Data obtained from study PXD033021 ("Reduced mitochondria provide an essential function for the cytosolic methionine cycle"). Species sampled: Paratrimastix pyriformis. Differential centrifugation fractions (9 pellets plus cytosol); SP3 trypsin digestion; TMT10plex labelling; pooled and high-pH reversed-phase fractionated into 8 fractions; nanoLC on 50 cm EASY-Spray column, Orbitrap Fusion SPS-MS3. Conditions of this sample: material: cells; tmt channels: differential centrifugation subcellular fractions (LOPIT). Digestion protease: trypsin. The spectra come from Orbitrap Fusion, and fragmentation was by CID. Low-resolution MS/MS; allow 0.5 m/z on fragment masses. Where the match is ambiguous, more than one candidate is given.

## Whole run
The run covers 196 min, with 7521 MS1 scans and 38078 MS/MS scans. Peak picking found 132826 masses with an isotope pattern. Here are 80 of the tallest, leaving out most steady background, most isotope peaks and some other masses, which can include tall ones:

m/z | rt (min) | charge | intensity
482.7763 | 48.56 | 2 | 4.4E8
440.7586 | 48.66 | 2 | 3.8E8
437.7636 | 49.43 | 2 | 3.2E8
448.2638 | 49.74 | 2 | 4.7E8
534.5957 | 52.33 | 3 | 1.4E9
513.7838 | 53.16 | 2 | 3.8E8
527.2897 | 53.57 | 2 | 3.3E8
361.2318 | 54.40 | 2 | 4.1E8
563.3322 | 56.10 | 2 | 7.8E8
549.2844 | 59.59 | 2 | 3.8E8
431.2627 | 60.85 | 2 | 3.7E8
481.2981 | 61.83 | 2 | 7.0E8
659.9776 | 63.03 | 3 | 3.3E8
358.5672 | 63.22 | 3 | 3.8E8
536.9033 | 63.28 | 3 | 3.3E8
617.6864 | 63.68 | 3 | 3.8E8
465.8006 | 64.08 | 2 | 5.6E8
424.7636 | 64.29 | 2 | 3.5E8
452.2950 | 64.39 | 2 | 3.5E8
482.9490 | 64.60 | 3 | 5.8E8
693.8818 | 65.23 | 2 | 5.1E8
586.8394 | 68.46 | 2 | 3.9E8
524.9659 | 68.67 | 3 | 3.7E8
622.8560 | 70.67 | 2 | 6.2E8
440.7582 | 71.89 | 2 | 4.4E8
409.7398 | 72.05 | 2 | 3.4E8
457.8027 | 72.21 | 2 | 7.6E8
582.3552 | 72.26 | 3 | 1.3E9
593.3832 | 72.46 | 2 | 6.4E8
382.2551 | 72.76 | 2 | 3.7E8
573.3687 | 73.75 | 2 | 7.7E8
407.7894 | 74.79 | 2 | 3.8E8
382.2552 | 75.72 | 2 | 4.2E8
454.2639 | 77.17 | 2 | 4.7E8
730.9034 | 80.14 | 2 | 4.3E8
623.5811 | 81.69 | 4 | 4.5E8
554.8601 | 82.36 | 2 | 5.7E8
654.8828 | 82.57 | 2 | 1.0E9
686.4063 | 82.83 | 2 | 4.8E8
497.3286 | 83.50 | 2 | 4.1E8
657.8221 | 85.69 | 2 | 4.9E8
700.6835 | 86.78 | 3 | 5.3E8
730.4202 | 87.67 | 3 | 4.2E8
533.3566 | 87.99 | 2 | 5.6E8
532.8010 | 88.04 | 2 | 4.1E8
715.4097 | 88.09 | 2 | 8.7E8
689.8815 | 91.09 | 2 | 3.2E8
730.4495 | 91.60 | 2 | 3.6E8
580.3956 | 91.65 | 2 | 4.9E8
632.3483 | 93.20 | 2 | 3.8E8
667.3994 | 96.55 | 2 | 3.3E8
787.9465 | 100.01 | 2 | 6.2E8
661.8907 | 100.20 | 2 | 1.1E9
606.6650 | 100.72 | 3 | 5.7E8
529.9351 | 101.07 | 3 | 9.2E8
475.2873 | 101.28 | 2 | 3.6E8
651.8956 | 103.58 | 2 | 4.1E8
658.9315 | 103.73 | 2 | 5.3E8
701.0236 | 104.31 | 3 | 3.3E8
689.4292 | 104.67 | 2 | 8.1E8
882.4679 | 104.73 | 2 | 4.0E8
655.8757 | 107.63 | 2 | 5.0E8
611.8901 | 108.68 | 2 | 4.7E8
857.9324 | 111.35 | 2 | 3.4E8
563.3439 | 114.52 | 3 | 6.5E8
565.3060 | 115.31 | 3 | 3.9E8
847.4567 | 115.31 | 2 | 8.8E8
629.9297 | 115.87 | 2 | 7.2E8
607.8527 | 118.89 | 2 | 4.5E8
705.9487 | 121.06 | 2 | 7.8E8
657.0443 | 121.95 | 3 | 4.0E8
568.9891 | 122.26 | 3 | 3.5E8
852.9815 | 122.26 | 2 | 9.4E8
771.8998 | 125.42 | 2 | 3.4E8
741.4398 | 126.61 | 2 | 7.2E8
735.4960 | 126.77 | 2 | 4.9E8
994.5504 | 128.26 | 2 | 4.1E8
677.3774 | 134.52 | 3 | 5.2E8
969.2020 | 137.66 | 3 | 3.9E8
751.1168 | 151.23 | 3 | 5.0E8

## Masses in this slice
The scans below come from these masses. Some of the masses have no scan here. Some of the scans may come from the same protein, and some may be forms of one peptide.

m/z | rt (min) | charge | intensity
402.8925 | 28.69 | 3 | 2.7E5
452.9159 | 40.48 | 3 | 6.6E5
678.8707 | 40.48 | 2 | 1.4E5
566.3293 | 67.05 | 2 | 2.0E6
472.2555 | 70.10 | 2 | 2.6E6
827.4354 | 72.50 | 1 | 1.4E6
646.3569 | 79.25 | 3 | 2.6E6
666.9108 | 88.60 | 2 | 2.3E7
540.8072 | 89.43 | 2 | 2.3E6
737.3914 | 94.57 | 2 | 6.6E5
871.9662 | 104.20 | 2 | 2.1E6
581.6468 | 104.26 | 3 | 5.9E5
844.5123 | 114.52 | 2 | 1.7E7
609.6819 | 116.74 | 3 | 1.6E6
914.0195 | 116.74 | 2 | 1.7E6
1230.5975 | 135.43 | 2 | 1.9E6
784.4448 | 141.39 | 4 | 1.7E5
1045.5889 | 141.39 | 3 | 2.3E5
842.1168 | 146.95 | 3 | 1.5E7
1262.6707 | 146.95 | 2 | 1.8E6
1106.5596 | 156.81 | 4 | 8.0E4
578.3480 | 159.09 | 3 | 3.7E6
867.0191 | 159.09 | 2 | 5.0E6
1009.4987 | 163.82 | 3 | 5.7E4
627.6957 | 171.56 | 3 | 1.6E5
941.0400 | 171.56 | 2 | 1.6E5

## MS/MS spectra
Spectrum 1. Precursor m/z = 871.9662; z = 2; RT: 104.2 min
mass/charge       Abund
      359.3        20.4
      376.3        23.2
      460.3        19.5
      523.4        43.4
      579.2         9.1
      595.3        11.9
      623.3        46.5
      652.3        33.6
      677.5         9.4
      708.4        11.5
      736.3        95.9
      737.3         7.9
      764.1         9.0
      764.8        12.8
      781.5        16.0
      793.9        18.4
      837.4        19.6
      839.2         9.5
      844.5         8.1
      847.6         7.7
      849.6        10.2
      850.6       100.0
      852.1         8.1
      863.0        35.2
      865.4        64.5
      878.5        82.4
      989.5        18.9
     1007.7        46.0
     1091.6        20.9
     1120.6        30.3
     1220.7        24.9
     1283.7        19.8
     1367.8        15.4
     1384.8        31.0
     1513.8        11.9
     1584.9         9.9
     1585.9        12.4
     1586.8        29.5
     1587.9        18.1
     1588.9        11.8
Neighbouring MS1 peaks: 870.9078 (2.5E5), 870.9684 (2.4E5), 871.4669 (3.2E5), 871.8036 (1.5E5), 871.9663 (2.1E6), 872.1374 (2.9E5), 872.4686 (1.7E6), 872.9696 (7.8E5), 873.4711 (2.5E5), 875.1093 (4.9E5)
Best match: (+229.16)-ETYLEPEEFK(+229.16)
Probability correct: 99%
Source protein: Uncharacterized protein (PAPYR_164, A0ABQ8UV14)
Fragment assignments: 736.3 (b4), 878.5 (y5), 865.4 (b5), 623.3 (b3), 1007.7 (y6), 523.4 (y2), 863.0 (precursor-H2O(2+)), 652.3 (y3), 1384.8 (y9), 1120.6 (y7), 1220.7 (b8), 376.3 (y1), 1091.6 (b7), 359.3 (b1), 1283.7 (y8), 460.3 (b2), 989.5 (y6-H2O), 781.5 (y4), 1367.8 (b9 or y9-NH3), 595.3 (a3), 708.4 (a4), 737.3 (b4 13C), 847.6 (b5-H2O)

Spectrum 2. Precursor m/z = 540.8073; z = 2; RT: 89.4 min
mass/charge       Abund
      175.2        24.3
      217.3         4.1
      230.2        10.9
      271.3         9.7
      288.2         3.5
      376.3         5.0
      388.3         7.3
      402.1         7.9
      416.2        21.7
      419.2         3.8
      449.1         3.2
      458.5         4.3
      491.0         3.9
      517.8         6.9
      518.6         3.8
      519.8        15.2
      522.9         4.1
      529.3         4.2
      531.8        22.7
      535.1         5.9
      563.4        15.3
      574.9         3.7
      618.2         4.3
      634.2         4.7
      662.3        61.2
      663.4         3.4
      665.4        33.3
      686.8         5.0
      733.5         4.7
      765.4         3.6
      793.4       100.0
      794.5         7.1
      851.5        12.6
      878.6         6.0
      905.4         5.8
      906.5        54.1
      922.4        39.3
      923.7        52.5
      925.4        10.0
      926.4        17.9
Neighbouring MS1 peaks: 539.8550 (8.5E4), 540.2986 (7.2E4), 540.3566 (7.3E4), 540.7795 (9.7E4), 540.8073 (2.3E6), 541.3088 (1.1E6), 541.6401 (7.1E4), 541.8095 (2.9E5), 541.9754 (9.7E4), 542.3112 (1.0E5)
Best match: (+229.16)-GEFVMIR
Probability correct: 99%
Source protein: ABC transporter H family member 2 (PAPYR_9321, A0ABQ8UCT6)
Fragment assignments: 793.4 (b5), 662.3 (b4), 906.5 (b6), 665.4 (y5), 175.2 (y1), 531.8 (precursor-H2O(2+)), 416.2 (b2), 563.4 (b3), 271.3 (y2-NH3), 402.1 (y3-NH3), 388.3 (a2), 878.6 (a6), 419.2 (y3), 765.4 (a5), 288.2 (y2), 663.4 (b4 13C)

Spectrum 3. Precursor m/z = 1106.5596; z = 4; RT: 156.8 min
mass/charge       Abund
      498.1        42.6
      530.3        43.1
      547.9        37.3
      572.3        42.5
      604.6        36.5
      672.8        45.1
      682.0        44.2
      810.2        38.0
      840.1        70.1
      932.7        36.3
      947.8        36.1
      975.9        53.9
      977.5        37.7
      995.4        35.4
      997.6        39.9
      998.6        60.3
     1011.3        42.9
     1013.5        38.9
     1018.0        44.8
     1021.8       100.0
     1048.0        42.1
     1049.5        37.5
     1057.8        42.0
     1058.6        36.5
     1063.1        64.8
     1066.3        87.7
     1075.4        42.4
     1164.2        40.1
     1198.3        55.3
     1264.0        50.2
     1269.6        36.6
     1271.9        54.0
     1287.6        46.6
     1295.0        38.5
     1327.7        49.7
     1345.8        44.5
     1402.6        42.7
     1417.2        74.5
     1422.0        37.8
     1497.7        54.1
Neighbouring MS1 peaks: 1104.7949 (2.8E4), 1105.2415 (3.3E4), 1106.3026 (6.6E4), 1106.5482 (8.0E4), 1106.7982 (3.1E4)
Best match: none found

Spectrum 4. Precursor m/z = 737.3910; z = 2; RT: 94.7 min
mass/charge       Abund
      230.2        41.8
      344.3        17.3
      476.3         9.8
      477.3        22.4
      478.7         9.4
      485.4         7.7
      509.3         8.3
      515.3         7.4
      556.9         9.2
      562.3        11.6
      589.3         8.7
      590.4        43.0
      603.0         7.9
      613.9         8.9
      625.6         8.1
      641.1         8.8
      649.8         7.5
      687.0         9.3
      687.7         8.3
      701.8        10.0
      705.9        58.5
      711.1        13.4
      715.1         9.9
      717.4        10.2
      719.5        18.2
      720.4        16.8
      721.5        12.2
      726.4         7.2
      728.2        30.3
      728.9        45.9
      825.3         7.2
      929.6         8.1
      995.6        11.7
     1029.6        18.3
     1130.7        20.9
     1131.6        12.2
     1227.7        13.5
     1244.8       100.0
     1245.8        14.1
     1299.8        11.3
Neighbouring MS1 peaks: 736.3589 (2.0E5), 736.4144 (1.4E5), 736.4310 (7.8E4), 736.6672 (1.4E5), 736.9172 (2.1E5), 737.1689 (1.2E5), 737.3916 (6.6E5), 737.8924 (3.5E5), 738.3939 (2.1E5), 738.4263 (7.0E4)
Best match: (+229.16)-LAATGSADLTNPN
Probability correct: 85%
Source protein: Amphiphysin (PAPYR_6733, A0ABQ8UEJ8)
Fragment assignments: 1244.8 (b11), 728.9 (precursor-H2O(2+)), 230.2 (y2), 1130.7 (b10), 1029.6 (b9), 344.3 (y3), 1245.8 (b11 13C), 1227.7 (b11-NH3), 1131.6 (y12), 625.6 (b5-H2O), 485.4 (b3), 726.4 (y7-H2O)

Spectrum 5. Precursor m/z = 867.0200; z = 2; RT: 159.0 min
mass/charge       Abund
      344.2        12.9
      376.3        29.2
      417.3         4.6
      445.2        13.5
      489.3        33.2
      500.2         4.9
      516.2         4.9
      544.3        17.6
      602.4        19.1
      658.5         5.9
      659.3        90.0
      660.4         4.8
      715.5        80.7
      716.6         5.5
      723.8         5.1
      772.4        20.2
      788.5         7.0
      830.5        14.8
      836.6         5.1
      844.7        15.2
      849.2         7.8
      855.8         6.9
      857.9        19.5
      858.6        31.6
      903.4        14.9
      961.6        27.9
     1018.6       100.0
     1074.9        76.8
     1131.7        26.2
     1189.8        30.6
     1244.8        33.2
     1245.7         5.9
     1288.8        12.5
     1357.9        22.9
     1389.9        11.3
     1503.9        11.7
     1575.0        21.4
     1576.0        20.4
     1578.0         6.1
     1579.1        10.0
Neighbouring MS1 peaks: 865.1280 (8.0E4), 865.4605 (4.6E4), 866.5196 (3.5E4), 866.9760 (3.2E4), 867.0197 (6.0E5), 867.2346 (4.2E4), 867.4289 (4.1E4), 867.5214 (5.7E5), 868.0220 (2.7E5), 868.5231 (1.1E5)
Best match: (+229.16)-NTVDIMDLILK(+229.16)
Probability correct: 99%
Source protein: ABC transporter H family member 2 (PAPYR_9321, A0ABQ8UCT6)
Fragment assignments: 1018.6 (b7), 659.3 (b4), 715.5 (y4), 1074.9 (y7), 489.3 (y2), 1244.8 (b9), 1189.8 (y8), 376.3 (y1), 961.6 (y6), 1131.7 (b8), 1357.9 (b10), 772.4 (b5), 857.9 (precursor-H2O(2+)), 602.4 (y3), 544.3 (b3), 903.4 (b6), 830.5 (y5), 445.2 (b2), 344.2 (b1), 1288.8 (y9), 1389.9 (y10), 1245.7 (b9 13C), 716.6 (y4 13C), 516.2 (a3), 660.4 (b4 13C), 417.3 (a2)

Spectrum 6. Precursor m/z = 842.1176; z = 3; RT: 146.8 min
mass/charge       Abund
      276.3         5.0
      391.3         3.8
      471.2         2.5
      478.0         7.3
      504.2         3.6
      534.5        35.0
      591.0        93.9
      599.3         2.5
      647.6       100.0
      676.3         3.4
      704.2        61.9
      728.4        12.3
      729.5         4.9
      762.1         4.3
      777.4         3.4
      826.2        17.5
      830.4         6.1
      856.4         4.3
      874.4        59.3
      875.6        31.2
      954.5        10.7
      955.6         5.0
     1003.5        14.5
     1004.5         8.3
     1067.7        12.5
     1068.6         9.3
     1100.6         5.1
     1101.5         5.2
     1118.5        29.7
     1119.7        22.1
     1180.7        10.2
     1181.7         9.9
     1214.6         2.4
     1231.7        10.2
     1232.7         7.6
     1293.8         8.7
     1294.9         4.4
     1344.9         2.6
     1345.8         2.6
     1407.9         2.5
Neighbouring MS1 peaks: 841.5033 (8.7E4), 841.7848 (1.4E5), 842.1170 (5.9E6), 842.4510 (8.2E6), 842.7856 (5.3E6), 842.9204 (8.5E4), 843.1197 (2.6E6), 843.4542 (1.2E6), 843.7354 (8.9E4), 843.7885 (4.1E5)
Best match: (+229.16)-ALANEPELLLLDEPTGDLDTR
Probability correct: 99%
Source protein: ABC transporter H family member 2 (PAPYR_9321, A0ABQ8UCT6)
Fragment assignments: 647.6 (b10(2+)), 591.0 (b9(2+)), 704.2 (b11(2+)), 874.4 (y8), 534.5 (b8(2+)), 1118.5 (y10), 1119.7 (y10 13C), 826.2 (b13(2+)), 1003.5 (y9), 1067.7 (b8), 728.4 (b5), 954.5 (b7), 1231.7 (y11), 1180.7 (b9), 1068.6 (b8 13C), 1293.8 (b10), 1004.5 (y9 13C), 1232.7 (y11 13C), 1101.5 (y10-NH3), 1100.6 (y10-H2O), 955.6 (b7 13C), 276.3 (y2), 1294.9 (b10 13C), 856.4 (y8-H2O), 391.3 (y3), 504.2 (y4), 777.4 (y7), 676.3 (y6), 1344.9 (y12), 1345.8 (y12 13C), 599.3 (b4), 1214.6 (y11-NH3)

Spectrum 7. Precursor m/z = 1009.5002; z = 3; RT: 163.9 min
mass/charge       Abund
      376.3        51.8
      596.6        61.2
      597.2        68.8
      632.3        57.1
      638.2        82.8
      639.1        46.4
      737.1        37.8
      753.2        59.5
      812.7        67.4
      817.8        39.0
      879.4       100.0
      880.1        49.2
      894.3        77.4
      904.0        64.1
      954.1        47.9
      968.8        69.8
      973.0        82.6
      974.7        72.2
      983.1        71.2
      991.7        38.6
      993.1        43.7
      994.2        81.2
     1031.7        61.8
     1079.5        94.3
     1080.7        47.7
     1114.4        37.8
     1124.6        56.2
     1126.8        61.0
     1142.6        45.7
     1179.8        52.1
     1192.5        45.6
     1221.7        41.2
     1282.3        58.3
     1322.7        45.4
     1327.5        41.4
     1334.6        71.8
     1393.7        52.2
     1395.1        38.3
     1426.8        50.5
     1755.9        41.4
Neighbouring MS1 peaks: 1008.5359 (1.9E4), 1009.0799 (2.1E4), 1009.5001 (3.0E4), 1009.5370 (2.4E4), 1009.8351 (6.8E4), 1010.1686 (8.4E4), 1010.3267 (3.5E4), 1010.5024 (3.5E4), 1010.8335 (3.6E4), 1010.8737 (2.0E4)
Best match: (+229.16)-WC(+57.02)C(+57.02)DDLLAAWLATGGLDGALPTHQR
Probability correct: 90%
Source protein: SAM-dependent methyltransferase (PAPYR_5588, A0ABQ8UMB4)
Fragment assignments: 879.4 (y8), 1079.5 (b6), 638.2 (y5), 994.2 (y9), 974.7 (y19(2+)), 1334.6 (b9), 1393.7 (y14), 376.3 (y6(2+)), 1426.8 (b24(2+)), 1192.5 (b7), 1322.7 (y13), 1221.7 (y12)

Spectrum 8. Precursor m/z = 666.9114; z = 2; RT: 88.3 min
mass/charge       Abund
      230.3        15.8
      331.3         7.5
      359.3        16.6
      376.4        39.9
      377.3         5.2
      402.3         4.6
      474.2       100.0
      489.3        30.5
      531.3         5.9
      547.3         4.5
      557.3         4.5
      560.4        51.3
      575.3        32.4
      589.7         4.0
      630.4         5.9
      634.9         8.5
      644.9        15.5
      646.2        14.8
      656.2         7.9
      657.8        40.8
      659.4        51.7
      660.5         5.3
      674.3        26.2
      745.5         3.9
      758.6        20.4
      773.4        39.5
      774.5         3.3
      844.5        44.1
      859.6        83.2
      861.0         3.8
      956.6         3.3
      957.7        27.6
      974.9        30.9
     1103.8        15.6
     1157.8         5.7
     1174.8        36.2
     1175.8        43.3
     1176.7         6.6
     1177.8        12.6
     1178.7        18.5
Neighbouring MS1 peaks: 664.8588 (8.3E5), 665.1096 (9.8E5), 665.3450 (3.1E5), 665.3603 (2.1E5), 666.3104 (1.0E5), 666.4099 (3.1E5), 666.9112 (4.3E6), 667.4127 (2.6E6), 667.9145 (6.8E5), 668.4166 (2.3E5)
Best match: (+229.16)-EDTVVALK(+229.16)
Probability correct: 99%
Source protein: ABC transporter H family member 2 (PAPYR_9321, A0ABQ8UCT6)
Fragment assignments: 474.2 (b2), 859.6 (y6), 659.4 (y4), 560.4 (y3), 844.5 (b6), 657.8 (precursor-H2O(2+)), 376.4 (y1), 773.4 (b5), 575.3 (b3), 489.3 (y2), 957.7 (b7), 674.3 (b4), 758.6 (y5), 359.3 (b1), 656.2 (b4-H2O), 331.3 (a1), 660.5 (y4 13C), 377.3 (y1 13C), 547.3 (a3), 557.3 (b3-H2O), 745.5 (a5), 774.5 (b5 13C), 956.6 (y7-H2O)

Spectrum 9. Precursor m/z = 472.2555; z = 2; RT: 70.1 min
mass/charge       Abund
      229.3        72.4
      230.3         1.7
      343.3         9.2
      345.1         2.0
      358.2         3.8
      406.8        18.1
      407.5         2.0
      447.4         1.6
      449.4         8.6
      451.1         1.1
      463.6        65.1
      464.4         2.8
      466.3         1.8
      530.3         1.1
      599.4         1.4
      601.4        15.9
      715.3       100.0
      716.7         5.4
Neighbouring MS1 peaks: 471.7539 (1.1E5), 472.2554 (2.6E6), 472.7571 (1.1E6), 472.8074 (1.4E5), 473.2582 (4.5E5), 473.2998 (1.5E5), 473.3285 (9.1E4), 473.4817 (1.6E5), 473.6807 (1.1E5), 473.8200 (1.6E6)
Best match: (+229.16)-DQGANPL
Probability correct: 80%
Source protein: ABC transporter H family member 2 (PAPYR_9321, A0ABQ8UCT6), if the peptide is right
Fragment assignments: 715.3 (b5), 229.3 (y2), 463.6 (precursor-H2O(2+)), 601.4 (b4), 343.3 (y3), 345.1 (b1), 530.3 (b3)

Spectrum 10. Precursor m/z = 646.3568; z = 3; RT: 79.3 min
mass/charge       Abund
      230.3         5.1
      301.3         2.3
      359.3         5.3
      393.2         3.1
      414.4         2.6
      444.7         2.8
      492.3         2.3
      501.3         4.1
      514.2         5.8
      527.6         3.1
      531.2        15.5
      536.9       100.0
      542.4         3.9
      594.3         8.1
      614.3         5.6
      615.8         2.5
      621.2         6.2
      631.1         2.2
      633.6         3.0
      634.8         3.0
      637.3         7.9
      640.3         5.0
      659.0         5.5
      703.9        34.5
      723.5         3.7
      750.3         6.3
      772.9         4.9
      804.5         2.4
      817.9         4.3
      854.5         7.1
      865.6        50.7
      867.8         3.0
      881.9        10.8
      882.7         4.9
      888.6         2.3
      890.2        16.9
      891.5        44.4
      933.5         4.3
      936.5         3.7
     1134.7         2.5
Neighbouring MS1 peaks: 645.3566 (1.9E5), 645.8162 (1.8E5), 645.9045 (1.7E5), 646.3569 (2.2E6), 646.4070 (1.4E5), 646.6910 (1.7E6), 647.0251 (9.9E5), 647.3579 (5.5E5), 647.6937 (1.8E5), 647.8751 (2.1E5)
Best match: (+229.16)-YVEEDAIK(+229.16)PMQR
Probability correct: 99%
Source protein: Amphiphysin (PAPYR_6733, A0ABQ8UEJ8)
Fragment assignments: 536.9 (y7(2+)), 865.6 (b5), 703.9 (b8(2+)), 531.2 (y4), 881.9 (b11(2+)), 594.3 (y8(2+)), 750.3 (b4), 621.2 (b3), 514.2 (y4-NH3), 659.0 (y9(2+)), 772.9 (y11(2+)), 817.9 (b10(2+)), 501.3 (y6(2+)), 723.5 (y10(2+)), 936.5 (b6), 393.2 (b1), 492.3 (b2), 888.6 (y5)

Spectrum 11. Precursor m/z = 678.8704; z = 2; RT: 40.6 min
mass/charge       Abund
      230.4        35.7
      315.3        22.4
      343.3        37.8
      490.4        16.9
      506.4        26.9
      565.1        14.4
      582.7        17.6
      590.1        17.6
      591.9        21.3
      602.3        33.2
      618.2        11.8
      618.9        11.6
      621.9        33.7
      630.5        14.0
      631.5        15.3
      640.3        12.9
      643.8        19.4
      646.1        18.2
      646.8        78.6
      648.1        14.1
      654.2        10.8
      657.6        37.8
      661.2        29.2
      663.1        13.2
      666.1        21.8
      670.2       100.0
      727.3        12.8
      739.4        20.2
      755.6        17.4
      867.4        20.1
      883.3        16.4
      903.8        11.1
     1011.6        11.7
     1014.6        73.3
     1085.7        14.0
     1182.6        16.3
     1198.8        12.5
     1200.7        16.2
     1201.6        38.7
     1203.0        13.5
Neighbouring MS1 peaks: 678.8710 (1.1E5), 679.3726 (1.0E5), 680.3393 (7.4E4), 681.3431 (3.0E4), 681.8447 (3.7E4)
Best match: (+229.16)-IFQHQQGNR
Probability correct: 99%
Source protein: SAM-dependent methyltransferase (PAPYR_5588, A0ABQ8UMB4)
Fragment assignments: 670.2 (precursor-H2O(2+)), 1014.6 (y8), 343.3 (b1), 602.3 (y5), 506.4 (b6(2+)), 315.3 (a1), 591.9 (b8(2+)), 739.4 (y6), 867.4 (y7), 755.6 (b4), 490.4 (b2), 883.3 (b5), 1182.6 (b8), 618.2 (b3), 1011.6 (b6)

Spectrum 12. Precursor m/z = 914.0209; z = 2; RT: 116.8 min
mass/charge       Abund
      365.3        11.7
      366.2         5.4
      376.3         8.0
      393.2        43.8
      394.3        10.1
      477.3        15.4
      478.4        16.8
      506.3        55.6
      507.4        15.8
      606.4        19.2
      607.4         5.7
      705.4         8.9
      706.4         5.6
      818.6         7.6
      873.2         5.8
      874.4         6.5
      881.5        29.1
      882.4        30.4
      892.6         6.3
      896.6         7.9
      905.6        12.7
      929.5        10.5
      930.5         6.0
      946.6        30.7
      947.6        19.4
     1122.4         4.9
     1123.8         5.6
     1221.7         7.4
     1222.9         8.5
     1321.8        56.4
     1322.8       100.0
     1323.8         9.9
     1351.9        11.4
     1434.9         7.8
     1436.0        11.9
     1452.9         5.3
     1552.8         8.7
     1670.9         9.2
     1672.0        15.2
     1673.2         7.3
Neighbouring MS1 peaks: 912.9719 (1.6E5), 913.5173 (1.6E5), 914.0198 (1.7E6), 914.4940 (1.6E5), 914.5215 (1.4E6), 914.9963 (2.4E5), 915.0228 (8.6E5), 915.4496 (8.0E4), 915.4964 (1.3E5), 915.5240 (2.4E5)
Best match: (+229.16)-YIPYDQLVETK(+229.16)
Probability correct: 99%
Source protein: Uncharacterized protein (PAPYR_164, A0ABQ8UV14)
Fragment assignments: 1321.8 (y9), 506.3 (b2), 393.2 (b1), 946.6 (y6), 881.5 (b5), 947.6 (y6 13C), 606.4 (y3), 478.4 (a2), 507.4 (b2 13C), 477.3 (y2), 365.3 (a1), 929.5 (y6-NH3), 394.3 (b1 13C), 705.4 (y4), 376.3 (y1), 1434.9 (y10), 818.6 (y5), 1221.7 (b8), 930.5 (y6-NH3 13C), 607.4 (y3 13C)

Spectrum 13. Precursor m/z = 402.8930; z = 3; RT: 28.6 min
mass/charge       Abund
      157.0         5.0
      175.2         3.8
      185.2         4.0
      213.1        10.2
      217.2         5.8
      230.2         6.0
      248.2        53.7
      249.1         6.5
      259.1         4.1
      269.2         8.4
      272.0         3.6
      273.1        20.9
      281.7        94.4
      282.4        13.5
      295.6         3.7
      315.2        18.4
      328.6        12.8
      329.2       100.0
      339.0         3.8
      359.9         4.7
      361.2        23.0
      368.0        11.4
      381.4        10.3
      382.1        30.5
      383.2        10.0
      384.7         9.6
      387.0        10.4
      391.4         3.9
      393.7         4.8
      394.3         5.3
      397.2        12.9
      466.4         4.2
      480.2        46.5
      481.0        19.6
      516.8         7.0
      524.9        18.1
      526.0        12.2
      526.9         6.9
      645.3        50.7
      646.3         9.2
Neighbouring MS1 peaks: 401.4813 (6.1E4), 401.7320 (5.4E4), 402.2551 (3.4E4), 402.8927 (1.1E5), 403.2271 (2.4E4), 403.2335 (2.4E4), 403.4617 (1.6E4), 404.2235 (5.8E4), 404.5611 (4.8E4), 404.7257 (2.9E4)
Best match: no peptide assigned

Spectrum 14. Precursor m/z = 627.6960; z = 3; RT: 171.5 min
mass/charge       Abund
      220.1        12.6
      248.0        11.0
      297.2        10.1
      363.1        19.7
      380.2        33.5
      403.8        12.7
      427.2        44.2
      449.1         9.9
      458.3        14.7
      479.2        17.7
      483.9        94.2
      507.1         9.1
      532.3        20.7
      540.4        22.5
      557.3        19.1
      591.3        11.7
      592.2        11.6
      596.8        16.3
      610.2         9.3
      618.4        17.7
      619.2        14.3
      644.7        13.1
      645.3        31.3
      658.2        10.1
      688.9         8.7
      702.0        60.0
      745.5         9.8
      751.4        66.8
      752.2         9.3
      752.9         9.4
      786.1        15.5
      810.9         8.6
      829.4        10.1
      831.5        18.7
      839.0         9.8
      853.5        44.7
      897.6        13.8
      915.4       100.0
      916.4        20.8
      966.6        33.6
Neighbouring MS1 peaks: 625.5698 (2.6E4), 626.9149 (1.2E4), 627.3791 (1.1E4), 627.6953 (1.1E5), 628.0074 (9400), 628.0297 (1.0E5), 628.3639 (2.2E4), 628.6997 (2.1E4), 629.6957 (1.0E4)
Best match: (+229.16)-VVEPAQIPILLVC(+57.02)SN
Probability correct: 99%
Source protein: Uncharacterized protein (PAPYR_2411, A0ABQ8UX57)
Fragment assignments: 915.4 (y8), 483.9 (b7(2+)), 751.4 (b12(2+)), 702.0 (b11(2+)), 853.5 (b6), 427.2 (b6(2+)), 966.6 (b7), 380.2 (y3), 645.3 (b10(2+)), 916.4 (y8 13C), 532.3 (b8(2+)), 363.1 (y3-NH3), 557.3 (b3), 831.5 (b13(2+)), 479.2 (y4), 220.1 (y2)

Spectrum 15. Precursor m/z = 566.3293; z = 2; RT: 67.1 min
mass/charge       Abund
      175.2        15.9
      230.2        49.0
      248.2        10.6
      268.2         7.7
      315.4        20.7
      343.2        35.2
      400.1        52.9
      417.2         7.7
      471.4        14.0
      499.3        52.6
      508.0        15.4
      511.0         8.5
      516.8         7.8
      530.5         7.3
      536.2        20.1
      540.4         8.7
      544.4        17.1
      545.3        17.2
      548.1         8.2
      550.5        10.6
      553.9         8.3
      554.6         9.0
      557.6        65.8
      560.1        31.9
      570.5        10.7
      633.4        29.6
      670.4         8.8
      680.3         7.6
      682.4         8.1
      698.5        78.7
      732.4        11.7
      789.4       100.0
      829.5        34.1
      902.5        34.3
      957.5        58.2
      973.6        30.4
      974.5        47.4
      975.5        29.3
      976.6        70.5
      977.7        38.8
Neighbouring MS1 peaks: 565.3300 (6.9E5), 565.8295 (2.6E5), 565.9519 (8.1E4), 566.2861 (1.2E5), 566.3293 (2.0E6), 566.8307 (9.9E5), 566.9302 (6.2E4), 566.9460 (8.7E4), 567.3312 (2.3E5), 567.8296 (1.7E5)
Best match: (+229.16)-LGVAQMQR
Probability correct: 99%
Source protein: Amphiphysin (PAPYR_6733, A0ABQ8UEJ8)
Fragment assignments: 789.4 (y7), 698.5 (b5), 557.6 (precursor-H2O(2+)), 957.5 (b7), 499.3 (b3), 343.2 (b1), 829.5 (b6), 633.4 (y5), 315.4 (a1), 545.3 (y4-NH3), 175.2 (y1), 471.4 (a3), 732.4 (y6), 570.5 (b4), 417.2 (y3-NH3), 680.3 (b5-H2O)

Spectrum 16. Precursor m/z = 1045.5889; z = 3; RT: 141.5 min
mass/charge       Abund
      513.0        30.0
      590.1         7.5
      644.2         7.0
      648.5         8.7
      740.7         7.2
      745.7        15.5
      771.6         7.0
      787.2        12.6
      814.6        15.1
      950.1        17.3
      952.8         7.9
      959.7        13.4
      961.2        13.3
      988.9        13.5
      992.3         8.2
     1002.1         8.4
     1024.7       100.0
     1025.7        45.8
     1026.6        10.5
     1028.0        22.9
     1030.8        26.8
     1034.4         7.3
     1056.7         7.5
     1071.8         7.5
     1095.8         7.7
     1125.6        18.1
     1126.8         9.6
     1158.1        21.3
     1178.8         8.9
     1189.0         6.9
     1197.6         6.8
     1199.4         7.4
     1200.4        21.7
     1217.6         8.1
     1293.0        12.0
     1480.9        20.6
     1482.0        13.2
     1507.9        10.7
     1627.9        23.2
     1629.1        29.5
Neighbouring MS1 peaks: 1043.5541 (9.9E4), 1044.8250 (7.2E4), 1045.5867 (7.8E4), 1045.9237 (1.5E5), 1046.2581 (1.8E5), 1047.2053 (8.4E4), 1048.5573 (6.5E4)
Best match: (+229.16)-LSTGQAPVTDPALFPTLATPPAPAGASK(+229.16)
Probability correct: 90%
Source protein: Uncharacterized protein (PAPYR_4382, A0ABQ8UQL2)
Fragment assignments: 1024.7 (y9), 1025.7 (y9 13C), 513.0 (y9(2+)), 1627.9 (b14), 1480.9 (b13), 1125.6 (y10), 745.7 (y14-H2O(2+)), 814.6 (b14(2+)), 959.7 (y18-H2O(2+)), 961.2 (b17-H2O(2+)), 1482.0 (b13 13C), 1507.9 (y14), 1095.8 (b20-H2O(2+)), 644.2 (y5-H2O), 1189.0 (b22(2+))

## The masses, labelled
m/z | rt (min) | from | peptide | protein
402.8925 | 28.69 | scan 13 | not assigned | -
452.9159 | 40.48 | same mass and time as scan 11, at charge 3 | (+229.16)-IFQHQQGNR | SAM-dependent methyltransferase (A0ABQ8UMB4)
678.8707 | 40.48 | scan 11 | (+229.16)-IFQHQQGNR | SAM-dependent methyltransferase (A0ABQ8UMB4)
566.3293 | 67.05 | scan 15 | (+229.16)-LGVAQMQR | Amphiphysin (A0ABQ8UEJ8)
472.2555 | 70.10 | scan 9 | (+229.16)-DQGANPL (uncertain) | ABC transporter H family member 2 (A0ABQ8UCT6), if the peptide is right
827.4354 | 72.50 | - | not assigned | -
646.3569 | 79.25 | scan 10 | (+229.16)-YVEEDAIK(+229.16)PMQR | Amphiphysin (A0ABQ8UEJ8)
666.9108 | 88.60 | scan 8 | (+229.16)-EDTVVALK(+229.16) | ABC transporter H family member 2 (A0ABQ8UCT6)
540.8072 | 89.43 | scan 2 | (+229.16)-GEFVMIR | ABC transporter H family member 2 (A0ABQ8UCT6)
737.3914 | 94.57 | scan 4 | (+229.16)-LAATGSADLTNPN | Amphiphysin (A0ABQ8UEJ8)
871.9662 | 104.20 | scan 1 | (+229.16)-ETYLEPEEFK(+229.16) | Uncharacterized protein (A0ABQ8UV14)
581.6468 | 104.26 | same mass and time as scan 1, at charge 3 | (+229.16)-ETYLEPEEFK(+229.16) | Uncharacterized protein (A0ABQ8UV14)
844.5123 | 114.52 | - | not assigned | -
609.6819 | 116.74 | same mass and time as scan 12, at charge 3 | (+229.16)-YIPYDQLVETK(+229.16) | Uncharacterized protein (A0ABQ8UV14)
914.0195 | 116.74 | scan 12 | (+229.16)-YIPYDQLVETK(+229.16) | Uncharacterized protein (A0ABQ8UV14)
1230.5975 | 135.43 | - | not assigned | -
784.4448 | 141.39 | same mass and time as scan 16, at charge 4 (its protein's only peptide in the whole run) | (+229.16)-LSTGQAPVTDPALFPTLATPPAPAGASK(+229.16) | Uncharacterized protein (A0ABQ8UQL2) (rests on one peptide)
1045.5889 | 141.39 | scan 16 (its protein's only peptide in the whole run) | (+229.16)-LSTGQAPVTDPALFPTLATPPAPAGASK(+229.16) | Uncharacterized protein (A0ABQ8UQL2) (rests on one peptide)
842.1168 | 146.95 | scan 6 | (+229.16)-ALANEPELLLLDEPTGDLDTR | ABC transporter H family member 2 (A0ABQ8UCT6)
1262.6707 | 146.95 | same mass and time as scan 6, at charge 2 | (+229.16)-ALANEPELLLLDEPTGDLDTR | ABC transporter H family member 2 (A0ABQ8UCT6)
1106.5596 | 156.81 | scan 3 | not assigned | -
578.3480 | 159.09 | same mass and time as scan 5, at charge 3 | (+229.16)-NTVDIMDLILK(+229.16) | ABC transporter H family member 2 (A0ABQ8UCT6)
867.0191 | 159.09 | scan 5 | (+229.16)-NTVDIMDLILK(+229.16) | ABC transporter H family member 2 (A0ABQ8UCT6)
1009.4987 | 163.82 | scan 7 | (+229.16)-WC(+57.02)C(+57.02)DDLLAAWLATGGLDGALPTHQR | SAM-dependent methyltransferase (A0ABQ8UMB4)
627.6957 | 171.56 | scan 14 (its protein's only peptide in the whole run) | (+229.16)-VVEPAQIPILLVC(+57.02)SN | Uncharacterized protein (A0ABQ8UX57) (rests on one peptide)
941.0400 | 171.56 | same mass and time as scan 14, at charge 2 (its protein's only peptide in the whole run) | (+229.16)-VVEPAQIPILLVC(+57.02)SN | Uncharacterized protein (A0ABQ8UX57) (rests on one peptide)

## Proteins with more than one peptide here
- Scans 1 and 12: 2 peptides of Uncharacterized protein (PAPYR_164, A0ABQ8UV14). These scans cover residues 323-333 and 342-351 of its 379 residues.
- Scans 2, 5, 6 and 8: 4 peptides of ABC transporter H family member 2 (PAPYR_9321, A0ABQ8UCT6). These scans cover residues 59-66, 82-88 and 208-239 of its 303 residues. Scan 9 may belong here too.
- Scans 4, 10 and 15: 3 peptides of Amphiphysin (PAPYR_6733, A0ABQ8UEJ8). These scans cover residues 10-17, 114-125 and 429-441 of its 738 residues.
- Scans 7 and 11: 2 peptides of SAM-dependent methyltransferase (PAPYR_5588, A0ABQ8UMB4). These scans cover residues 116-149 of its 491 residues.